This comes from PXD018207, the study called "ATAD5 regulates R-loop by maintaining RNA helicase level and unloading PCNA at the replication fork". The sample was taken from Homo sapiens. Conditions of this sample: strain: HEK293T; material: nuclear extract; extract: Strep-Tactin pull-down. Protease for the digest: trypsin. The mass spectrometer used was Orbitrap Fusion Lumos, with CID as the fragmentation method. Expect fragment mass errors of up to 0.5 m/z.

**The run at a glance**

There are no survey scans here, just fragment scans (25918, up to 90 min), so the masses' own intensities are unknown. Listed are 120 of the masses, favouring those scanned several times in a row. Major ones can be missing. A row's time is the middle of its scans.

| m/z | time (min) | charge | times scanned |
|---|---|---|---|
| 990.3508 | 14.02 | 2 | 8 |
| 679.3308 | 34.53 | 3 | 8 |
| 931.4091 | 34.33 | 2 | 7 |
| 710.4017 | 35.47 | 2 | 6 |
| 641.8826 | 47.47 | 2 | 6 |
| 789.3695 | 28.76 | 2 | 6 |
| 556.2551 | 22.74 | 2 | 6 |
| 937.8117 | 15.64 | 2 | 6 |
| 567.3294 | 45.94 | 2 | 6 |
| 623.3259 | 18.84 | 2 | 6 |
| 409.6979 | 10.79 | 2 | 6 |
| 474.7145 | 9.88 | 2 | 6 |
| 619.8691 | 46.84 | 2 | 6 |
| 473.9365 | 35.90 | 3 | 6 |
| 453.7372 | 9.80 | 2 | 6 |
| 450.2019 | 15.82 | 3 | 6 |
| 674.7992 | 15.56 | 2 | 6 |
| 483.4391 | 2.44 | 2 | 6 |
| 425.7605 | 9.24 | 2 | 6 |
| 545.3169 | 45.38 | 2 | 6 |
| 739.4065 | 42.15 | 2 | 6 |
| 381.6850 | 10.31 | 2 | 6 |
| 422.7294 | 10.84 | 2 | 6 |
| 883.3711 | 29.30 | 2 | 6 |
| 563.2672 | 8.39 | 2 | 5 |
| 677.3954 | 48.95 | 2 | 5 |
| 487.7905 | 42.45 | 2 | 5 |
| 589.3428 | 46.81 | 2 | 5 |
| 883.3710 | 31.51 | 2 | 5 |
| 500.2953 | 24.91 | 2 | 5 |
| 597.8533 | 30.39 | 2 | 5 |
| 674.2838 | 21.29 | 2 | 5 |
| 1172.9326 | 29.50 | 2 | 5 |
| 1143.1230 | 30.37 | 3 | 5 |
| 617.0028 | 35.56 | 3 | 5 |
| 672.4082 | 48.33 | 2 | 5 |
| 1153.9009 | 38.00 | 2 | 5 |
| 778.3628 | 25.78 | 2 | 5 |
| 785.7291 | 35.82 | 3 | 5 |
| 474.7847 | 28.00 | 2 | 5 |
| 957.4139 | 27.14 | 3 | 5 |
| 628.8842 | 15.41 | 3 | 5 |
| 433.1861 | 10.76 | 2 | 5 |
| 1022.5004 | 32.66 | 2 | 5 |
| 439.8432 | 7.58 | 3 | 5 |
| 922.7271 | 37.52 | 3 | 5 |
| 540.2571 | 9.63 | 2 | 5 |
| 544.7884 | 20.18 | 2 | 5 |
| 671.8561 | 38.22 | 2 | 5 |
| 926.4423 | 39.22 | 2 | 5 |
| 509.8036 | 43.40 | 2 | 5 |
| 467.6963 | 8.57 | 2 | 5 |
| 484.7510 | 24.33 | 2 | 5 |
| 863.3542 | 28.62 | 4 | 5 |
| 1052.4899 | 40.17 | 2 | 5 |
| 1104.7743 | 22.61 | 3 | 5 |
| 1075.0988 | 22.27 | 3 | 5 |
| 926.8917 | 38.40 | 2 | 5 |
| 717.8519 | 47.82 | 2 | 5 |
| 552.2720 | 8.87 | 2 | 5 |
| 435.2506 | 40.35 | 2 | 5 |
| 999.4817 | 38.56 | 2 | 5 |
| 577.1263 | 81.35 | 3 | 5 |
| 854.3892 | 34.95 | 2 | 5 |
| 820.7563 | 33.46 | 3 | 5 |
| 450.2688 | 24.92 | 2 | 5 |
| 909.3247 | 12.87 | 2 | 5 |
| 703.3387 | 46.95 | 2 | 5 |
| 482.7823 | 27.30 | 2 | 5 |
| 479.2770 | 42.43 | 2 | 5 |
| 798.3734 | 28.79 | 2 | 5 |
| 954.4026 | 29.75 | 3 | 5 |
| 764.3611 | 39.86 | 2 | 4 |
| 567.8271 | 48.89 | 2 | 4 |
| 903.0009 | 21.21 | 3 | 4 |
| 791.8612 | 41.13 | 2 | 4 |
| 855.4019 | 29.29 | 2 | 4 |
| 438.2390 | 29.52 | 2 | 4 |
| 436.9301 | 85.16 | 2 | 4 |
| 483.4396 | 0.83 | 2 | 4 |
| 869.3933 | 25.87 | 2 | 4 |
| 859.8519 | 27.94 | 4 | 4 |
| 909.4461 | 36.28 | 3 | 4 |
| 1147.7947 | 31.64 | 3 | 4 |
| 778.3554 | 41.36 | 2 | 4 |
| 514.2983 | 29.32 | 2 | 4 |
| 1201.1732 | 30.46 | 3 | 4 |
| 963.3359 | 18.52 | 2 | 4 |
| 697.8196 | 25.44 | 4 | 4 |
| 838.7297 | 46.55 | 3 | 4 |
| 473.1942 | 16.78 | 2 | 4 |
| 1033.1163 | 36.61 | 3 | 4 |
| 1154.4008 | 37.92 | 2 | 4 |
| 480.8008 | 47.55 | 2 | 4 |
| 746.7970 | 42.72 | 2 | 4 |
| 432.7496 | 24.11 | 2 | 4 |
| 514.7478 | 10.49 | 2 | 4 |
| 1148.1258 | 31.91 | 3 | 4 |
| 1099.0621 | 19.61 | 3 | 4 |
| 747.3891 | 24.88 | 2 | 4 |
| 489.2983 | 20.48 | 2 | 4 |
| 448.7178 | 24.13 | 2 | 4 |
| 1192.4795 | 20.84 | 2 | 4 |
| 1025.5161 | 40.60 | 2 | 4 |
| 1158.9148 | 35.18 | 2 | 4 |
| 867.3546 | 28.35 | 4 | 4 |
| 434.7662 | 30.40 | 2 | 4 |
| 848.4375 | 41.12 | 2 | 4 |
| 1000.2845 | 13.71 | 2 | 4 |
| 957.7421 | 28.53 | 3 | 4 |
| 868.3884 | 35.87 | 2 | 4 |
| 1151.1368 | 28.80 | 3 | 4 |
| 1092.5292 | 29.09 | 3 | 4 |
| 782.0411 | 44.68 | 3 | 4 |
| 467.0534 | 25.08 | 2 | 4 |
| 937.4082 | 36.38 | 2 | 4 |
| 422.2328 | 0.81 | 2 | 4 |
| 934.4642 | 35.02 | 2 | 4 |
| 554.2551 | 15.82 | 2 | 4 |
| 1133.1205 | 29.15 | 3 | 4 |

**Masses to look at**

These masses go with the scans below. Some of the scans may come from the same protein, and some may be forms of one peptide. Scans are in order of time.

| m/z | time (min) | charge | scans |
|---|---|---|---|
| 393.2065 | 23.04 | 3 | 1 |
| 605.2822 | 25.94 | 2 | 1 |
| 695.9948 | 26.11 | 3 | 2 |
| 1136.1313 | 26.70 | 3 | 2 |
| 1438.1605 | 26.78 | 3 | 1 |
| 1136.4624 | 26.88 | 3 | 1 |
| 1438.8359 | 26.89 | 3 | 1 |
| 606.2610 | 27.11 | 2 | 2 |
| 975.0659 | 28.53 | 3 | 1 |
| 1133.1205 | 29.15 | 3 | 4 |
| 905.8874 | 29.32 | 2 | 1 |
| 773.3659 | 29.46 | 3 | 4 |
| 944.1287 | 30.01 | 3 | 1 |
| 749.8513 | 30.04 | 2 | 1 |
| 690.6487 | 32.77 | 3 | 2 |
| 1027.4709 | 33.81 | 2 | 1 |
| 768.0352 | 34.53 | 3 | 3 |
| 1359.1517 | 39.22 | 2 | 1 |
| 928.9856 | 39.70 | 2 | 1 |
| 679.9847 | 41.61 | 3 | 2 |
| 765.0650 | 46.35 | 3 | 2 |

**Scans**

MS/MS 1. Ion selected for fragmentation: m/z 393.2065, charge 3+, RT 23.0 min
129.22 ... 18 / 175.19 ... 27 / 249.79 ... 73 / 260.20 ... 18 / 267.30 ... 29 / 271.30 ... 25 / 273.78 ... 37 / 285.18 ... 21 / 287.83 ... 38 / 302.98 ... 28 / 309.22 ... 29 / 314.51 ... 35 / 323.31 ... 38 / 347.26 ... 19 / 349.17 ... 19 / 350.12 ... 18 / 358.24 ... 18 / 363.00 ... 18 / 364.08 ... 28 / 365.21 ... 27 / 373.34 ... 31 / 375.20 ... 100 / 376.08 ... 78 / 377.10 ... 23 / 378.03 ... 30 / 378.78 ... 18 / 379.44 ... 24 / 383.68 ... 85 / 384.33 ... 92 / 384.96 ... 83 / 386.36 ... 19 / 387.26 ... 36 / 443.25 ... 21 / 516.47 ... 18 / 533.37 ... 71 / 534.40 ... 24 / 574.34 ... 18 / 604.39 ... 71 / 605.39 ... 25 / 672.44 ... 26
Assignments: {"260.20": "y2 +LK", "373.34": "y3 +L", "533.37": "y4 +C(+57.02)", "267.30": "y4^2", "604.39": "y5 +A", "302.98": "y5^2", "443.25": "b4", "574.34": "b5 +M", "287.83": "b5^2", "323.31": "b6^2 +A", "516.47": "b9^2 +C(+57.02)LL", "129.22": "y1-H2O", "387.26": "p-H2O^3", "534.40": "y4+i", "605.39": "y5+i"}
Interpretation: AKQDMAC(+57.02)LLK
Chance of being right: 0.99

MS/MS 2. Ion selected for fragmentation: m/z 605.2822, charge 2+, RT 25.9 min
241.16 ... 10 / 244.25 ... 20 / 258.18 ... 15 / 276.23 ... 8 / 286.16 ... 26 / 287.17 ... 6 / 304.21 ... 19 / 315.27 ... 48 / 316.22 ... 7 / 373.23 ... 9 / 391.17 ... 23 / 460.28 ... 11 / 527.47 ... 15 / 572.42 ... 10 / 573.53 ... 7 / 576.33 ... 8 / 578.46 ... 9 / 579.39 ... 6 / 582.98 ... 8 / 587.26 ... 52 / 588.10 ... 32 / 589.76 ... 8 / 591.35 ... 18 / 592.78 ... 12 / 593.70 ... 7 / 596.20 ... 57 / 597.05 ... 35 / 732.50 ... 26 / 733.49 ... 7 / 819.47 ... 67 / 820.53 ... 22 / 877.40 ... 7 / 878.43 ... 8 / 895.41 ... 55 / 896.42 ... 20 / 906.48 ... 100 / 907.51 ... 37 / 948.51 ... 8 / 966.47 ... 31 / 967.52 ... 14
Assignments: {"244.25": "y2 +PK", "315.27": "y3 +A", "572.42": "y6 +SAV", "732.50": "y7 +C(+57.02)", "819.47": "y8 +S", "906.48": "y9 +S", "527.47": "y10^2 +F", "304.21": "b2 +(+42.01)-NF", "391.17": "b3 +S", "895.41": "b8", "966.47": "b9 +A", "286.16": "b2-H2O", "373.23": "b3-H2O", "460.28": "b4-H2O", "877.40": "b8-H2O", "878.43": "b8-NH3", "948.51": "b9-H2O", "276.23": "a2", "596.20": "p-H2O^2", "733.49": "y7+i", "820.53": "y8+i", "896.42": "b8+i", "907.51": "y9+i", "967.52": "b9+i"}
Interpretation: (+42.01)-NFSSC(+57.02)SAVAPK
Chance of being right: 0.80
Also possible: something unlisted (confidence 0.20)

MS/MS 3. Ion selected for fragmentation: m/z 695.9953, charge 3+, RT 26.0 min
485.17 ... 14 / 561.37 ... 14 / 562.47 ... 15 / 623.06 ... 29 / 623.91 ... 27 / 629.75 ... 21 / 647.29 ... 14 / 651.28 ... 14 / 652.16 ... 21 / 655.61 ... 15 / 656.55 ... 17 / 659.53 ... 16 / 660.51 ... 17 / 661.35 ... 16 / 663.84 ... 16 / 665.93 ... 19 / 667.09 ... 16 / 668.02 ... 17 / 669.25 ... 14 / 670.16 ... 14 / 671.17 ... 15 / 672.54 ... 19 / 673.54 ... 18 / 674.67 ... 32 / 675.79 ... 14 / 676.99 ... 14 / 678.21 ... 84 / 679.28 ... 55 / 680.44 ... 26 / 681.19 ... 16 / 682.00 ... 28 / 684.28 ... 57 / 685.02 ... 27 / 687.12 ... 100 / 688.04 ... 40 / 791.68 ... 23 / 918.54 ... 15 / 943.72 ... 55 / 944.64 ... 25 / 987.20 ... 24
Assignments: -
Interpretation: unassigned

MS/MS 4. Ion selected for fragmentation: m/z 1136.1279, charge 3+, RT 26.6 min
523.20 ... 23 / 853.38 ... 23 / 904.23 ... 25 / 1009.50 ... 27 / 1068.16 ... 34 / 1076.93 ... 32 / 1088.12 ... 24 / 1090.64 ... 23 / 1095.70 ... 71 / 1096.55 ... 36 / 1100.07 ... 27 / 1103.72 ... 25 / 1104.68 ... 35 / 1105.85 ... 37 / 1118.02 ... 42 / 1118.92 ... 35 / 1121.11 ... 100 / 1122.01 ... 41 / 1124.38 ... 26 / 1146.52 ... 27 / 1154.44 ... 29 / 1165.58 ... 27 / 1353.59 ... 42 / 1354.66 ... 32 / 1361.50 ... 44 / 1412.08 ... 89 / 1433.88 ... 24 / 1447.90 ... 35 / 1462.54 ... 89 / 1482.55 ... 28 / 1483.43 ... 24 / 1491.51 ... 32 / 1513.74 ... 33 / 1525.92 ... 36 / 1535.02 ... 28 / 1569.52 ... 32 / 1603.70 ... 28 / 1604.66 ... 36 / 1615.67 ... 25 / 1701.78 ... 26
Assignments: {"904.23": "y7", "1100.07": "y9 +PV", "1353.59": "y11 +PR", "1513.74": "y12 +C(+57.02)", "1701.78": "y14 +ST", "1361.50": "y22^2", "1462.54": "y24^2 +TT", "1009.50": "b8", "1165.58": "b9 +R", "853.38": "b14^2", "1154.44": "b19^2", "1447.90": "b24^2", "1491.51": "b25^2 +S", "1535.02": "b26^2 +S", "1076.93": "b27^3 +C(+57.02)", "1482.55": "b25-H2O^2 or b25-NH3^2", "1354.66": "y11+i"}
Interpretation: VSC(+57.02)HTTC(+57.02)YRPAC(+57.02)VISTC(+57.02)PRPVC(+57.02)C(+57.02)ASSC(+57.02)C(+57.02)
Chance of being right: 0.90

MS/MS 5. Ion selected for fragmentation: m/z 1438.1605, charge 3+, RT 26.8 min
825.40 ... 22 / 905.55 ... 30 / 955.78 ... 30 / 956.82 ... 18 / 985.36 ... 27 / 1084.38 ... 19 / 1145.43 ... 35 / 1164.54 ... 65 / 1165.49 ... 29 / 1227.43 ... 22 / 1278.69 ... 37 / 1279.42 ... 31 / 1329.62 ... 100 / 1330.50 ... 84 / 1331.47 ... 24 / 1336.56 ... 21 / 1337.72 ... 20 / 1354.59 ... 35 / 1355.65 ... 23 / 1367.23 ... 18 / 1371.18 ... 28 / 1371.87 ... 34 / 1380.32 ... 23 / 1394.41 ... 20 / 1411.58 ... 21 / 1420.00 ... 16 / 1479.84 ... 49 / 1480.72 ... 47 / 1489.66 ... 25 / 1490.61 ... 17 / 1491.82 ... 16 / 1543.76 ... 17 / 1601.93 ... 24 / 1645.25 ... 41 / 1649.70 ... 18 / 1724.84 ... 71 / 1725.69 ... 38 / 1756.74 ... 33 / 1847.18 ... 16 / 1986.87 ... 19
Assignments: {"825.40": "y6", "985.36": "y7 +C(+57.02)", "1145.43": "y8 +C(+57.02)", "1329.62": "y10 +PS", "1489.66": "y11 +C(+57.02)", "1649.70": "y12 +C(+57.02)", "905.55": "y13^2 +C(+57.02)", "1084.38": "y16^2 +QET", "1164.54": "y17^2 +C(+57.02)", "1278.69": "y19^2 +DL", "1371.18": "y21^2 +GQ", "1479.84": "y23^2 +GC(+57.02)", "1543.76": "y24^2 +Q", "1724.84": "y27^2 +C(+57.02)SD", "1354.59": "b12", "1411.58": "b13 +G", "1756.74": "b16 +C(+57.02)GQ", "1336.56": "b12-H2O", "1330.50": "y10+i", "1337.72": "b12-H2O+i", "1355.65": "b12+i", "1490.61": "y11+i"}
Interpretation: VNSC(+57.02)C(+57.02)GSVC(+57.02)SDQGC(+57.02)GQDLC(+57.02)QETC(+57.02)C(+57.02)C(+57.02)PSC(+57.02)C(+57.02)QTTC(+57.02)C(+57.02)R with an M+1 precursor
Chance of being right: 0.80
Also possible: something unlisted (confidence 0.20)

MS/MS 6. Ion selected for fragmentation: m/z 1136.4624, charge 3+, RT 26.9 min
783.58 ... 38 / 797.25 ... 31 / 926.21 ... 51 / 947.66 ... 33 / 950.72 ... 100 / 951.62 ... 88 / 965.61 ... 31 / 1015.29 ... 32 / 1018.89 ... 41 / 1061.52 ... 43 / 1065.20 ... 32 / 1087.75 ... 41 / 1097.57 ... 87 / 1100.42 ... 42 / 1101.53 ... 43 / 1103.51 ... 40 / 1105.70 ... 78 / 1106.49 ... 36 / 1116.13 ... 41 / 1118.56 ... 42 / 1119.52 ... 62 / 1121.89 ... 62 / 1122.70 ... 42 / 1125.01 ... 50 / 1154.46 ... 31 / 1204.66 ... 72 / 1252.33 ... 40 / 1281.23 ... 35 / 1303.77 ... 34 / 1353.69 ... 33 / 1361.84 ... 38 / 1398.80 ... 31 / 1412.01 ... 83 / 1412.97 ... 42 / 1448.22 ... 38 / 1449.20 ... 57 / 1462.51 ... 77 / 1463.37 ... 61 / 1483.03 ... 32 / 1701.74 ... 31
Assignments: -
Interpretation: unidentified

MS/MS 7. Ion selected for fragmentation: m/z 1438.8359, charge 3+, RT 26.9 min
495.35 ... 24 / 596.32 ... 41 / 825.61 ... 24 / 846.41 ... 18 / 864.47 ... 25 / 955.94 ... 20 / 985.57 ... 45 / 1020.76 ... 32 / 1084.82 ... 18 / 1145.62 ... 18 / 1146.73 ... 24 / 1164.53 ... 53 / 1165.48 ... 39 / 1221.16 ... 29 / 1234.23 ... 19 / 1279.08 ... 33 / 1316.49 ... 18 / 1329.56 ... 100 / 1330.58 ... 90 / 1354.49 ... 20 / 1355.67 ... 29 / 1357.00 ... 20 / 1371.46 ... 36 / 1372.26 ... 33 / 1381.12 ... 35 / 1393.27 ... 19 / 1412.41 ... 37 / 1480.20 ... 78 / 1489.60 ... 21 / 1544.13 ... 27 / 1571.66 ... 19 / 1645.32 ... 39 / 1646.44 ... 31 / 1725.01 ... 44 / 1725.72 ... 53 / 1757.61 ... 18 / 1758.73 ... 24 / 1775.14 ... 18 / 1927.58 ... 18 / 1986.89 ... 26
Assignments: {"495.35": "y3 +C(+57.02)C(+57.02)R", "596.32": "y4 +T", "985.57": "y7 +C(+57.02)QT", "1145.62": "y8 +C(+57.02)", "1329.56": "y10 +PS", "1489.60": "y11 +C(+57.02)", "955.94": "y14^2 +TC(+57.02)C(+57.02)", "1020.76": "y15^2 +E", "1279.08": "y19^2", "1371.46": "y21^2 +GQ", "1480.20": "y23^2 +GC(+57.02)", "1544.13": "y24^2 +Q", "1645.32": "y26^2 +SD", "1725.01": "y27^2 +C(+57.02)", "864.47": "b8", "1354.49": "b12", "1571.66": "b14 +GC(+57.02)", "1412.41": "b24^2", "846.41": "b8-H2O", "825.61": "y6 or y12^2", "1330.58": "y10+i"}
Interpretation: VNSC(+57.02)C(+57.02)GSVC(+57.02)SDQGC(+57.02)GQDLC(+57.02)Q(+0.98)ETC(+57.02)C(+57.02)C(+57.02)PSC(+57.02)C(+57.02)QTTC(+57.02)C(+57.02)R with an M+2 precursor
Chance of being right: 0.55
Also possible: VNSC(+57.02)C(+57.02)GSVC(+57.02)SDQGC(+57.02)GQ(+0.98)DLC(+57.02)QETC(+57.02)C(+57.02)C(+57.02)PSC(+57.02)C(+57.02)QTTC(+57.02)C(+57.02)R with an M+2 precursor (confidence 0.30); something unlisted (confidence 0.15)

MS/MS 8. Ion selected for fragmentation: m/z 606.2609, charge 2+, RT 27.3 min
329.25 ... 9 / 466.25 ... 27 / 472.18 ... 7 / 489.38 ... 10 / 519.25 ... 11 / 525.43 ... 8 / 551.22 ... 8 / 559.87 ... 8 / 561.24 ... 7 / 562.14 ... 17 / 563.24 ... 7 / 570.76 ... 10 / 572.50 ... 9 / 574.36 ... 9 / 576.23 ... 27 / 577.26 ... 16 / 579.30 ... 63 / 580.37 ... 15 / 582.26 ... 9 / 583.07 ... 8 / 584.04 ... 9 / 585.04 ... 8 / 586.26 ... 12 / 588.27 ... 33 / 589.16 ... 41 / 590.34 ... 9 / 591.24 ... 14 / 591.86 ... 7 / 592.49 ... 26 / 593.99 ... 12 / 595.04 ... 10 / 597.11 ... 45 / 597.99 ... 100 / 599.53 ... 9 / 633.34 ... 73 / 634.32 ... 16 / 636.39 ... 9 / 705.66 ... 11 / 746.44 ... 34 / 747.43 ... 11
Assignments: {"329.25": "y3 +GPR", "489.38": "y4 +C(+57.02)", "576.23": "y5 +S", "633.34": "y6 +G", "746.44": "y7 +L", "466.25": "b4", "579.30": "b5 +L", "636.39": "b6 +G", "472.18": "y4-NH3", "561.24": "b5-H2O", "551.22": "a5", "597.11": "p-H2O^2", "580.37": "b5+i", "634.32": "y6+i", "747.43": "y7+i"}
Interpretation: SLC(+47.98)NLGSC(+57.02)GPR
Chance of being right: 0.85
Also possible: something unlisted (confidence 0.15)

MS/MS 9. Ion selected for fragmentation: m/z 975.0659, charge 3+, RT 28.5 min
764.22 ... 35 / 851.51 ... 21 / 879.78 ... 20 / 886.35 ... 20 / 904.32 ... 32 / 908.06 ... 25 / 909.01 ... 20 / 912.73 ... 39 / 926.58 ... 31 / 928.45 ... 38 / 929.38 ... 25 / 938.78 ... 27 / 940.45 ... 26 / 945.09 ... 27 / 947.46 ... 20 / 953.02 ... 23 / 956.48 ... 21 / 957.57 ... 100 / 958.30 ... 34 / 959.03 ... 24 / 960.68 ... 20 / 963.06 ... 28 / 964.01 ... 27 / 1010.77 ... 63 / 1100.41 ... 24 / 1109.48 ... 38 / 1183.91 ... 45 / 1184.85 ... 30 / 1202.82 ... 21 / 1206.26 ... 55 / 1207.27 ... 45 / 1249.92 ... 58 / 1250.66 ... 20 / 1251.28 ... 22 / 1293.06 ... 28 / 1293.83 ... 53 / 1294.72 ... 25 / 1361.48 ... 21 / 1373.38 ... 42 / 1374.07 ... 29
Relative to scan 4, this peptide measures about 483.19 Da lighter. Recurring here: that scan's y7, y9 and y22^2. Moved by the same mass, divided by the ion's charge: that scan's b19^2 to 912.73 (b15^2 here), b24^2 to 1206.26 (b20^2 here), b25^2 to 1249.92 (b21^2 here), b26^2 to 1293.06 (b22^2 here).
Assignments: {"904.32": "y7", "1100.41": "y9 +PV", "851.51": "y14^2", "957.57": "y16^2 +VI", "1361.48": "y22^2", "1109.48": "b9", "912.73": "b15^2", "1010.77": "b17^2 +PV", "1206.26": "b20^2 +C(+57.02)C(+57.02)A", "1249.92": "b21^2 +S", "1293.06": "b22^2 +S", "1373.38": "b23^2 +C(+57.02)", "886.35": "y7-H2O", "908.06": "y15^2 or y22^3"}
Interpretation: TTC(+57.02)YRPAC(+57.02)VISTC(+57.02)PRPVC(+57.02)C(+57.02)ASSC(+57.02)C(+57.02)
Chance of being right: 0.90

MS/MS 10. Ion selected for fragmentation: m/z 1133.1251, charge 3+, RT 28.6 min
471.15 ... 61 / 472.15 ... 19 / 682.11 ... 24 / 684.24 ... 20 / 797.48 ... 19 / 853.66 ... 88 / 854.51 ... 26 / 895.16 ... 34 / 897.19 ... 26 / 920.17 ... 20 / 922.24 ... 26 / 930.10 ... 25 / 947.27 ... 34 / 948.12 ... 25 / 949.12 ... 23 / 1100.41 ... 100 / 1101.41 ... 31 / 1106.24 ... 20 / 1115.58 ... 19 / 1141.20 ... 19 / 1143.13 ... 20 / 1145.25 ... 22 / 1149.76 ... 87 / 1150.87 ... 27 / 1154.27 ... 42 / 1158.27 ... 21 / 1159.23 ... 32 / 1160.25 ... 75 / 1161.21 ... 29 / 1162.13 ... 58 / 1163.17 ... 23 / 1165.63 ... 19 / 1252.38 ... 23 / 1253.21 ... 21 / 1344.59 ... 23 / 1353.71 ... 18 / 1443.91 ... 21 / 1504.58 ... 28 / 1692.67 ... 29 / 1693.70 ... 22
Assignments: {"895.16": "y7", "1344.59": "y11", "1504.58": "y12 +C(+57.02)", "1692.67": "y14 +ST", "1100.41": "y27^3", "1165.63": "b9", "853.66": "b14^2", "897.19": "b15^2 +S", "947.27": "b16^2 +T", "1154.27": "b19^2 +C(+57.02)PR", "1252.38": "b21^2 +PV", "1145.25": "b19-H2O^2", "1693.70": "y14+i"}
Interpretation: VSC(+57.02)HTTC(+57.02)YRPAC(+57.02)VISTC(+57.02)PRPVC(+47.98)C(+57.02)ASSC(+57.02)C(+57.02)
Chance of being right: 0.35
Also possible: something unlisted (confidence 0.65)

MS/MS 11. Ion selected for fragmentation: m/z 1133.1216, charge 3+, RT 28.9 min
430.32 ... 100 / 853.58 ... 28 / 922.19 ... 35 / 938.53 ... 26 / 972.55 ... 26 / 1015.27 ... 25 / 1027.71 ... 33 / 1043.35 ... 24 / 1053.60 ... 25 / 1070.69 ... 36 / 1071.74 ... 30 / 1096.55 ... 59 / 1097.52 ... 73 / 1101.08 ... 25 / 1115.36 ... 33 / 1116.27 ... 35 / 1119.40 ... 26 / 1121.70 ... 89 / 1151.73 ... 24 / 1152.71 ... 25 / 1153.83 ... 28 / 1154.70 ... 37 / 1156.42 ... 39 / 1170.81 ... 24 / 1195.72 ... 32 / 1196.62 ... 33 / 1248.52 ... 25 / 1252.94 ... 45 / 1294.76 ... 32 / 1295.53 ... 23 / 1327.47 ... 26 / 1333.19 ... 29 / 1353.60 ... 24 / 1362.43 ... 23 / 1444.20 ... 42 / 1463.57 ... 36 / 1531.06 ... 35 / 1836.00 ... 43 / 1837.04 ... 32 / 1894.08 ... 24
Assignments: {"1353.60": "y11", "1121.70": "y19^2", "1531.06": "y25^2", "1156.42": "b9", "1327.47": "b22^2"}
Interpretation: VSC(+47.98)HTTC(+57.02)YRPAC(+57.02)VISTC(+57.02)PRPVC(+57.02)C(+57.02)ASSC(+57.02)C(+57.02)
Chance of being right: 0.30
Also possible: something unlisted (confidence 0.70)

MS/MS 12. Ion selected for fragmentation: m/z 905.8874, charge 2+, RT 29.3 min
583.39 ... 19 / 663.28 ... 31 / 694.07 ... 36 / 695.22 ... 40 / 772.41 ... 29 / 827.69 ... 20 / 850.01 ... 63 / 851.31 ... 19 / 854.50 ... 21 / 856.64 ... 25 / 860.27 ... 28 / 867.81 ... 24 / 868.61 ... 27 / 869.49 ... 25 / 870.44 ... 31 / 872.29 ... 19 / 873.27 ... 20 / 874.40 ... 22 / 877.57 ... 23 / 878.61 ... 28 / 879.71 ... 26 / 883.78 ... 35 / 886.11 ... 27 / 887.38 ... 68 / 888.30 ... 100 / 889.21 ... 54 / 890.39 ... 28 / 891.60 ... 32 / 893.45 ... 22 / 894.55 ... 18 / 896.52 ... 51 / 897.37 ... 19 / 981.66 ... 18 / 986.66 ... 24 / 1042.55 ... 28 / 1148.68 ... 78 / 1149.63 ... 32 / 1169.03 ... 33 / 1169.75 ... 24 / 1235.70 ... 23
Assignments: -
Interpretation: none found

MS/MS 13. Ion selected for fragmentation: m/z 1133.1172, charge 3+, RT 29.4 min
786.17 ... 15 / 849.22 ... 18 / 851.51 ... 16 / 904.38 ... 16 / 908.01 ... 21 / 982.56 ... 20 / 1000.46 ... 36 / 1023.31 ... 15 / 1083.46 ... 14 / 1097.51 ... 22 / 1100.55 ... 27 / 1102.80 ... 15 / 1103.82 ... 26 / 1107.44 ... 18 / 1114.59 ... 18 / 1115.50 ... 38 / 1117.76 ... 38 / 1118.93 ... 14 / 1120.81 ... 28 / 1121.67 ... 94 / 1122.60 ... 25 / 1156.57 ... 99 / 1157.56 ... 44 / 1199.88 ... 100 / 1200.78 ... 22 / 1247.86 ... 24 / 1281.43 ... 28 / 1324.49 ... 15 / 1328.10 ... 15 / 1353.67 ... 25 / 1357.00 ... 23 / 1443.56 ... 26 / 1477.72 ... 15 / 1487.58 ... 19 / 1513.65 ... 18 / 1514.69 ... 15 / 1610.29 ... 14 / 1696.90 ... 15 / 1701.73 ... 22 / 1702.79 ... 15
Assignments: {"904.38": "y7", "1100.55": "y9 +PV", "1353.67": "y11 +PR", "1513.65": "y12 +C(+57.02)", "1701.73": "y14 +ST", "851.51": "y14^2", "908.01": "y15^2 +I", "1121.67": "y19^2", "1199.88": "y20^2 +R", "1281.43": "y21^2 +Y", "1357.00": "y22^2 +C(+47.98)", "1000.46": "b8", "1156.57": "b9 +R", "1324.49": "b11 +PA", "1696.90": "b14 +C(+57.02)VI", "849.22": "b14^2", "1023.31": "b17^2 +STC(+57.02)", "1247.86": "b21^2", "1443.56": "b24^2 +C(+57.02)C(+57.02)A", "1610.29": "b27^2 +SSC(+57.02)", "1477.72": "b25-H2O^2", "1157.56": "b9+i", "1514.69": "y12+i", "1702.79": "y14+i"}
Interpretation: VSC(+57.02)HTTC(+47.98)YRPAC(+57.02)VISTC(+57.02)PRPVC(+57.02)C(+57.02)ASSC(+57.02)C(+57.02)
Chance of being right: 0.35
Also possible: something unlisted (confidence 0.65)

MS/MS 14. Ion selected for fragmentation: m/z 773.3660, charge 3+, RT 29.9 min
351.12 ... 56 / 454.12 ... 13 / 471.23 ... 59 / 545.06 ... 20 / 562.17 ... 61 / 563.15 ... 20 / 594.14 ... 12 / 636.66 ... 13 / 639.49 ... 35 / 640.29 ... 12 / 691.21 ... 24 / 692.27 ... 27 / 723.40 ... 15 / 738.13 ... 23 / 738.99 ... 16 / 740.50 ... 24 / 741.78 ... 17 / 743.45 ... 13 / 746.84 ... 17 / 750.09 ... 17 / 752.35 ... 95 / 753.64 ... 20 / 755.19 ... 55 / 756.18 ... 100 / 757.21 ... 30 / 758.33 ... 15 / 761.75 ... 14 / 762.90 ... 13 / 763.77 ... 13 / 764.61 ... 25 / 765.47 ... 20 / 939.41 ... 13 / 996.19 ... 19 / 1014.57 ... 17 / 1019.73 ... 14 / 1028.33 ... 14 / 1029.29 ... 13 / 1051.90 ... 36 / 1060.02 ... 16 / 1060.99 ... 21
Assignments: {"594.14": "y5", "723.40": "y6 +E", "1014.57": "y8 +YQ", "636.66": "y10^2 +KE", "996.19": "y16^2", "1060.02": "y17^2 +Q", "740.50": "y12-H2O^2"}
Interpretation: AKQDM(+15.99)AC(+57.02)LLKEYQEVM(+15.99)NSK
Chance of being right: 0.90

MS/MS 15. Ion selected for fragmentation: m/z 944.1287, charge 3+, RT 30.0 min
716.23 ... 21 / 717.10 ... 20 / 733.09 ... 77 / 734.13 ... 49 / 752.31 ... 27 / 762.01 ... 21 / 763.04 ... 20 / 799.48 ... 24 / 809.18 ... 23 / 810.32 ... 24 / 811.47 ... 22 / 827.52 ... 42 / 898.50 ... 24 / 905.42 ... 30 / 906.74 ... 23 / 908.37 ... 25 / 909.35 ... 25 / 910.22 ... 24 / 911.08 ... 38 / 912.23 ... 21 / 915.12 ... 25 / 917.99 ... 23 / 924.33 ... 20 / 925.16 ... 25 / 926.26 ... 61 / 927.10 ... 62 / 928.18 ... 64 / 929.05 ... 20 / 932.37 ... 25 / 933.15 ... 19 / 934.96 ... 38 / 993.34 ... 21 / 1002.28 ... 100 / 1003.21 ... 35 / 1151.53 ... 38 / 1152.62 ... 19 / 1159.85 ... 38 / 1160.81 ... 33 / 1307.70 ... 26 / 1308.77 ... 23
Assignments: -
Interpretation: unassigned

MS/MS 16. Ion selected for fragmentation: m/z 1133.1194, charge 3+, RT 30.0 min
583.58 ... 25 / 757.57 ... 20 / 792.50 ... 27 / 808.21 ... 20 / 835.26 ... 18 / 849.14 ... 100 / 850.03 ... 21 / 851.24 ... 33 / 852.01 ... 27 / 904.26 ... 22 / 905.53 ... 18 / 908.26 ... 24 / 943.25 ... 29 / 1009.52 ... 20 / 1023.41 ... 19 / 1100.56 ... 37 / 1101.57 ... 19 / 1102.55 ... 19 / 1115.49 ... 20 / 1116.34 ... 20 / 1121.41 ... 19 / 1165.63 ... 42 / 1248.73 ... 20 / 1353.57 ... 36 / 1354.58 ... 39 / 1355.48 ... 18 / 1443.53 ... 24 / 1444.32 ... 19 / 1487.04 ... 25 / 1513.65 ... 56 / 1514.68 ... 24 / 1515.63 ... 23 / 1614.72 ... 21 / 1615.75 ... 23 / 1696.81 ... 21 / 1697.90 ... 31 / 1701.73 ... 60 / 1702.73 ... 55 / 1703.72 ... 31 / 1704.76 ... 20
Assignments: {"904.26": "y7", "1353.57": "y11", "1513.65": "y12 +C(+57.02)", "757.57": "y12^2", "1614.72": "y13 +T", "1701.73": "y14 +S", "851.24": "y14^2", "908.26": "y15^2 +I", "1009.52": "b8", "1165.63": "b9 +R", "583.58": "b9^2", "792.50": "b13^2", "1696.81": "b14 +I", "849.14": "b14^2", "943.25": "b16^2 +ST", "1023.41": "b17^2 +C(+57.02)", "1443.53": "b24^2", "1487.04": "b25^2 +S", "1100.56": "y9 or y27^3", "1514.68": "y12+i", "1615.75": "y13+i", "1702.73": "y14+i"}
Interpretation: VSC(+57.02)HTTC(+57.02)YRPAC(+47.98)VISTC(+57.02)PRPVC(+57.02)C(+57.02)ASSC(+57.02)C(+57.02)
Chance of being right: 0.35
Also possible: something unlisted (confidence 0.65)

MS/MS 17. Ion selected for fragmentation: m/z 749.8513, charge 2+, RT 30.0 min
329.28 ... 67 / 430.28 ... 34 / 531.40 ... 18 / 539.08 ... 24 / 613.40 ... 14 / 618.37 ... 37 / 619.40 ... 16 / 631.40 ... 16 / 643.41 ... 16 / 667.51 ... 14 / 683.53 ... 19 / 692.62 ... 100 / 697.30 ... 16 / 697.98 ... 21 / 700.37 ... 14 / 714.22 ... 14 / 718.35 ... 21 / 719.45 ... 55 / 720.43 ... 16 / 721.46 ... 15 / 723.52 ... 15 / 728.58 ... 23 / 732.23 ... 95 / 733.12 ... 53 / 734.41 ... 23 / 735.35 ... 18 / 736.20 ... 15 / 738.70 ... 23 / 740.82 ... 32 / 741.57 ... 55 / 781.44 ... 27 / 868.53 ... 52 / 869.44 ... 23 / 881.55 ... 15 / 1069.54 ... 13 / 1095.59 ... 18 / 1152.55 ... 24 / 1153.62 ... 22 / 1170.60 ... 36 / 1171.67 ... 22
Assignments: {"329.28": "y3 +PGR", "430.28": "y4 +T", "531.40": "y5 +T", "618.37": "y6 +S", "781.44": "y7 +Y", "868.53": "y8 +S", "1095.59": "y11 +GGL", "643.41": "y13^2 +SC", "631.40": "b8", "718.35": "b9 +S", "881.55": "b10 +Y", "1069.54": "b12 +ST", "1170.60": "b13 +T", "613.40": "b8-H2O", "700.37": "b9-H2O", "1152.55": "b13-H2O", "740.82": "p-H2O^2", "619.40": "y6+i", "869.44": "y8+i", "1153.62": "b13-H2O+i", "1171.67": "b13+i"}
Interpretation: GGVSCGGLSYSTTPGR
Chance of being right: 0.99

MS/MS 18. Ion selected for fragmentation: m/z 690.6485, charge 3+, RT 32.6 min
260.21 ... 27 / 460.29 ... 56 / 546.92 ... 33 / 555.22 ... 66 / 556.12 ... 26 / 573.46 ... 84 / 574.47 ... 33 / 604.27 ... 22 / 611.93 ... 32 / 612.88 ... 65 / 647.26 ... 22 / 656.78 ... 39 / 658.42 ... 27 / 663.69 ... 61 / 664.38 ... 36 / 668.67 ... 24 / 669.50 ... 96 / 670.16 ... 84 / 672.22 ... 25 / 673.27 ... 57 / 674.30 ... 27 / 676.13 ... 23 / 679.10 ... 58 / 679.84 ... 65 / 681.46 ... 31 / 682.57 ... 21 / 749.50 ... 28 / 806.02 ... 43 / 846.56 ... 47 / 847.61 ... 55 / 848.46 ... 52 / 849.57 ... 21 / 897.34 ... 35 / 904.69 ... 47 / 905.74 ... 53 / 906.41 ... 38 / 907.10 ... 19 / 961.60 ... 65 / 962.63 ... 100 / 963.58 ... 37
Assignments: {"260.21": "y2 +IK", "460.29": "y4 +AE", "573.46": "y5 +I", "846.56": "y7 +C(+57.02)I", "961.60": "y8 +D", "611.93": "y10^2 +NM(+15.99)", "668.67": "y11^2 +L", "847.61": "y14^2 +SRD", "904.69": "y15^2 +N", "612.88": "b10^2", "749.50": "b12^2 +C(+57.02)I", "806.02": "b13^2 +I", "555.22": "b9^2 or y9^2", "574.47": "y5+i"}
Interpretation: M(+15.99)DNSRDLNM(+15.99)DC(+57.02)IIAEIK
Chance of being right: 0.99

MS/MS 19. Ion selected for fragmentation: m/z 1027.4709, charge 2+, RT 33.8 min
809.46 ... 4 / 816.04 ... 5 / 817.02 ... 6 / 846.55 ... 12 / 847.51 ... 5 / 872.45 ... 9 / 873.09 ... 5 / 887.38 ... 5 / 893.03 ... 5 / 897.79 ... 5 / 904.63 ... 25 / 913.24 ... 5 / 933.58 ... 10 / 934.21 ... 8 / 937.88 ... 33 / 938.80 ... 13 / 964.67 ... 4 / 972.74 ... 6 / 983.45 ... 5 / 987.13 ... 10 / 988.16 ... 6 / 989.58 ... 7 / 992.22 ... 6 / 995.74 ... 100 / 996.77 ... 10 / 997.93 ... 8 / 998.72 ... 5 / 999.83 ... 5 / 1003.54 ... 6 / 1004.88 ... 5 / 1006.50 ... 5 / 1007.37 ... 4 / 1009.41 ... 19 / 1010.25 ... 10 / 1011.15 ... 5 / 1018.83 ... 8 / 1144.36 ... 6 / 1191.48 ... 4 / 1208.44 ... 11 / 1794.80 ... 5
Assignments: {"846.55": "y7", "904.63": "y15^2", "1208.44": "b10", "1794.80": "b15", "1191.48": "b10-NH3", "1018.83": "p-H2O^2"}
Interpretation: MDNSRDLNM(+15.99)DC(+57.02)IIAEIK
Chance of being right: 0.85
Also possible: something unlisted (confidence 0.15)

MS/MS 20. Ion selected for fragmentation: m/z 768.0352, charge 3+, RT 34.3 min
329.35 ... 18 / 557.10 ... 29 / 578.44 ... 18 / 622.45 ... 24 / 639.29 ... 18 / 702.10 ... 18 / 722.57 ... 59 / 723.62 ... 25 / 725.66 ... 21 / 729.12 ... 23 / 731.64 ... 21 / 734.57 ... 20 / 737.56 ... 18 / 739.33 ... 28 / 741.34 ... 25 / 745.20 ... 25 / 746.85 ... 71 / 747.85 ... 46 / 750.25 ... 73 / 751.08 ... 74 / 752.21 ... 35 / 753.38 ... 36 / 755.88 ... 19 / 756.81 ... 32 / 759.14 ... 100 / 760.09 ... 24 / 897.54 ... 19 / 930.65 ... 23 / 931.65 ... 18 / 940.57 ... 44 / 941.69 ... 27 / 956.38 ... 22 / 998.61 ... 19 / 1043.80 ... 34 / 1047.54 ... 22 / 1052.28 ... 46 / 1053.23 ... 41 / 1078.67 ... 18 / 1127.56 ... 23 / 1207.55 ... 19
Relative to scan 14, the neutral mass is about 15.99 Da lighter. Moved by the same mass, divided by the ion's charge: scan 14's y5 to 578.44, y8 to 998.61, y17^2 to 1052.28.
Assignments: {"578.44": "y5", "998.61": "y8 +YQE", "1127.56": "y9 +E", "741.34": "y12^2 +LLK", "930.65": "y15^2 +M(+15.99)AC(+57.02)", "1052.28": "y17^2 +QD", "1047.54": "b9", "734.57": "b12^2 +KEY", "1078.67": "b18^2"}
Interpretation: AKQDM(+15.99)AC(+57.02)LLKEYQEVMNSK
Chance of being right: 0.99

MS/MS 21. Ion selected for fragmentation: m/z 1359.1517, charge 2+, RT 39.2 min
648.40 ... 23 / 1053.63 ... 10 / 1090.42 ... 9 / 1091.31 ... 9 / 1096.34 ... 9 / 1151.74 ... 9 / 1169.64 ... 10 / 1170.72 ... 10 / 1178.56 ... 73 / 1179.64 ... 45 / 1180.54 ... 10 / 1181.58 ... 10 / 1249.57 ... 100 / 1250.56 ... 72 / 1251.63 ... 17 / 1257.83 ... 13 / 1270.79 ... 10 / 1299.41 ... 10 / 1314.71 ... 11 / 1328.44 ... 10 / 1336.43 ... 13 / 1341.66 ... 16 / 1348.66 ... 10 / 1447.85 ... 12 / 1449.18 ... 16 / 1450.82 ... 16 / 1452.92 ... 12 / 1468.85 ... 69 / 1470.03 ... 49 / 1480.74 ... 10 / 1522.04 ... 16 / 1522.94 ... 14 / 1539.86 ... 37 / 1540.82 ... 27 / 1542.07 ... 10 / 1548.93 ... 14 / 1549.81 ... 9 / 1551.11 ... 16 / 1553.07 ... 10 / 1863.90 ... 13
Assignments: {"648.40": "y5", "1178.56": "y10", "1249.57": "y11 +A", "1348.66": "y12 +V", "1447.85": "y13 +V", "1548.93": "y14 +T", "1169.64": "b13", "1270.79": "b14 +T", "1468.85": "b16 +VV", "1539.86": "b17 +A", "1151.74": "b13-H2O", "1450.82": "b16-H2O", "1179.64": "y10+i", "1250.56": "y11+i", "1470.03": "b16+i", "1540.82": "b17+i", "1549.81": "y14+i"}
Interpretation: QITSGPSAIGGSITVVAPDSC(+57.02)APC(+47.98)QPR
Chance of being right: 0.35
Also possible: something unlisted (confidence 0.65)

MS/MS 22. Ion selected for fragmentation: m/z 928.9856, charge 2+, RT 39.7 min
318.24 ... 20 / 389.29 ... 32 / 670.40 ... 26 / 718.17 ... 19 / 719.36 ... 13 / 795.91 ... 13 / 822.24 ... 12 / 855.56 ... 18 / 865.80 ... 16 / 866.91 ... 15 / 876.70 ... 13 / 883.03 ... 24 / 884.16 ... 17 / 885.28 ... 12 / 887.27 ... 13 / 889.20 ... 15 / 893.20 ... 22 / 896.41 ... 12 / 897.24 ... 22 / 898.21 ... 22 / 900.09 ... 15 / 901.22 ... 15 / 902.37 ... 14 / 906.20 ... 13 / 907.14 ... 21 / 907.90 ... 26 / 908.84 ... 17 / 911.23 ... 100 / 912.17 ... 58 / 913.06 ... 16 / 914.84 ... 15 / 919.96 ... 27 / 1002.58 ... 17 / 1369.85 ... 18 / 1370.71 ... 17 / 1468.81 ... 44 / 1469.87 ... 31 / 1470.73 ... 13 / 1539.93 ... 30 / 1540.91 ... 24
Assignments: {"318.24": "y3 +PDS", "389.29": "y4 +A", "1002.58": "y11", "855.56": "b9", "1369.85": "b15", "1468.81": "b16 +V", "1539.93": "b17 +A", "670.40": "y7-H2O", "919.96": "p-H2O^2", "1469.87": "b16+i", "1540.91": "b17+i"}
Interpretation: QITSGPSAIGGSITVVAPDS
Chance of being right: 0.85
Also possible: something unlisted (confidence 0.15)

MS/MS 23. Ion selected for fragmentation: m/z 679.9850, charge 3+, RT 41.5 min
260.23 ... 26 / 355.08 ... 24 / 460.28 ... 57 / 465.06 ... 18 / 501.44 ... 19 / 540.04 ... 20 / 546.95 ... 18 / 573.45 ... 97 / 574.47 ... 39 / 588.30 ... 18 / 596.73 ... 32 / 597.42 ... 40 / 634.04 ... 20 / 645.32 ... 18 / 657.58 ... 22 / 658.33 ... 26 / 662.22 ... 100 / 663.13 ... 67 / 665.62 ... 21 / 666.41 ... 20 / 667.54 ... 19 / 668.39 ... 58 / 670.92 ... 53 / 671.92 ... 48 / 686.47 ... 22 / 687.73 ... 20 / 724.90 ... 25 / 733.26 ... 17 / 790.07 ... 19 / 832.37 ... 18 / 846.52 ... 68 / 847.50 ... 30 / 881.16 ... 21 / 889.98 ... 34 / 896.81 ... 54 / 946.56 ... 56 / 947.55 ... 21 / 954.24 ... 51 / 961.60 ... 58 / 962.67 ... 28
Relative to scan 18, the neutral mass is about 31.99 Da lighter. The peaks in common include scan 18's y2, y4, y5, y7 and y8. Shifted by that mass, divided by the ion's charge: scan 18's b10^2 to 596.73, b12^2 to 733.26, b13^2 to 790.07.
Assignments: {"260.23": "y2 +IK", "460.28": "y4 +AE", "573.45": "y5 +I", "686.47": "y6 +I", "846.52": "y7 +C(+57.02)", "961.60": "y8 +D", "546.95": "y9^2 +M", "896.81": "y15^2", "954.24": "y16^2 +D", "832.37": "b7", "596.73": "b10^2 +NMD", "733.26": "b12^2 +C(+57.02)I", "790.07": "b13^2 +I", "889.98": "b15^2 +AE", "946.56": "b16^2 +I", "881.16": "b15-H2O^2", "574.47": "y5+i", "847.50": "y7+i", "962.67": "y8+i"}
Interpretation: MDNSRDLNMDC(+57.02)IIAEIK
Chance of being right: 0.99

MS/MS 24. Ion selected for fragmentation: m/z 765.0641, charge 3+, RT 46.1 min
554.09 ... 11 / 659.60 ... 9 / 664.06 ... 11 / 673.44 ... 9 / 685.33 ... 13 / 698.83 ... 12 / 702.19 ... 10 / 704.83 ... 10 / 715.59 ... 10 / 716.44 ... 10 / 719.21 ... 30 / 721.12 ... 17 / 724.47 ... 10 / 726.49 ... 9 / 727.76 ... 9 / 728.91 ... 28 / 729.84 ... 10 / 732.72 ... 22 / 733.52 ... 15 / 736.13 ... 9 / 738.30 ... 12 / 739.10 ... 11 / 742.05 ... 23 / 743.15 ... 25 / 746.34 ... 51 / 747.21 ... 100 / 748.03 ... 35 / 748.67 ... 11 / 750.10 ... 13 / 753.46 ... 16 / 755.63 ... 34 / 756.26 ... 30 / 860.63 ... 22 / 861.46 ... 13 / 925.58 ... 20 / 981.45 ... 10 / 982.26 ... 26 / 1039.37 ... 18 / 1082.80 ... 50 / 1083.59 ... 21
Assignments: -
Interpretation: unassigned

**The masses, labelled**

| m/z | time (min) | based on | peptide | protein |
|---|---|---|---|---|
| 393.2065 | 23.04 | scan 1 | AKQDMAC(+57.02)LLK | KRT85 (or a close relative), a contaminant |
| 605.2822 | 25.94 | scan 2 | (+42.01)-NFSSC(+57.02)SAVAPK (uncertain) | KRT85 (or a close relative), a contaminant, if the peptide is right |
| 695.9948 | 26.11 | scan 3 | unknown | - |
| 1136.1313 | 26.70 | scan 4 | VSC(+57.02)HTTC(+57.02)YRPAC(+57.02)VISTC(+57.02)PRPVC(+57.02)C(+57.02)ASSC(+57.02)C(+57.02) | KRTAP4-8 (or a close relative), a contaminant |
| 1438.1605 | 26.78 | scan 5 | VNSC(+57.02)C(+57.02)GSVC(+57.02)SDQGC(+57.02)GQDLC(+57.02)QETC(+57.02)C(+57.02)C(+57.02)PSC(+57.02)C(+57.02)QTTC(+57.02)C(+57.02)R with an M+1 precursor (uncertain) | KRTAP4-8 (or a close relative), a contaminant, if the peptide is right |
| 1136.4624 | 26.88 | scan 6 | unknown | - |
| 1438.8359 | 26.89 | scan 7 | VNSC(+57.02)C(+57.02)GSVC(+57.02)SDQGC(+57.02)GQDLC(+57.02)Q(+0.98)ETC(+57.02)C(+57.02)C(+57.02)PSC(+57.02)C(+57.02)QTTC(+57.02)C(+57.02)R with an M+2 precursor (uncertain) | KRTAP4-8 (or a close relative), a contaminant |
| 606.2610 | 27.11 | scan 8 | SLC(+47.98)NLGSC(+57.02)GPR | KRT85 (or a close relative), a contaminant |
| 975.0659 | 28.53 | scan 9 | TTC(+57.02)YRPAC(+57.02)VISTC(+57.02)PRPVC(+57.02)C(+57.02)ASSC(+57.02)C(+57.02) | KRTAP4-8 (or a close relative), a contaminant |
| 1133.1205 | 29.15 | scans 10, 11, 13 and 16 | VSC(+57.02)HTTC(+57.02)YRPAC(+57.02)VISTC(+57.02)PRPVC(+47.98)C(+57.02)ASSC(+57.02)C(+57.02) (only a guess) | KRTAP4-8 (or a close relative), a contaminant, if the peptide is right |
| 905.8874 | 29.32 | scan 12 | unknown | - |
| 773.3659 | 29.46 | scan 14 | AKQDM(+15.99)AC(+57.02)LLKEYQEVM(+15.99)NSK | KRT85 (or a close relative), a contaminant |
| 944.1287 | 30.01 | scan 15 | unknown | - |
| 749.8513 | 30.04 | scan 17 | GGVSCGGLSYSTTPGR | KRT85 (or a close relative), a contaminant |
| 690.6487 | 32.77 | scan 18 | M(+15.99)DNSRDLNM(+15.99)DC(+57.02)IIAEIK | KRT85 (or a close relative), a contaminant |
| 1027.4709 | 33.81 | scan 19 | MDNSRDLNM(+15.99)DC(+57.02)IIAEIK | KRT85 (or a close relative), a contaminant |
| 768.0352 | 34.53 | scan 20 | AKQDM(+15.99)AC(+57.02)LLKEYQEVMNSK | KRT85 (or a close relative), a contaminant |
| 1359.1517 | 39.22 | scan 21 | QITSGPSAIGGSITVVAPDSC(+57.02)APC(+47.98)QPR (only a guess) | KRT85 (or a close relative), a contaminant, if the peptide is right |
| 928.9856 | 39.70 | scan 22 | QITSGPSAIGGSITVVAPDS | KRT85 (or a close relative), a contaminant |
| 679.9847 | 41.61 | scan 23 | MDNSRDLNMDC(+57.02)IIAEIK | KRT85 (or a close relative), a contaminant |
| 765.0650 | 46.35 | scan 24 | unknown | - |

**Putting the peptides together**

- Scans 1, 8, 14, 17, 18, 19, 20, 22 and 23: 6 peptides of Keratin, type II cuticular Hb5 (KRT85, P78386), a common contaminant. These scans cover residues 55-65, 280-296, 395-413 and 450-485 of its 507 residues. 2 of the peptides could also come from a close relative. Scans 2 and 21 may belong here too.
- Scans 4, 7 and 9: 3 peptides of Keratin-associated protein 4-8 (KRTAP4-8, Q9BYQ9), a common contaminant. These scans cover residues 2-36 and 158-185 of its 185 residues. Scans 5, 10, 11, 13 and 16 may belong here too.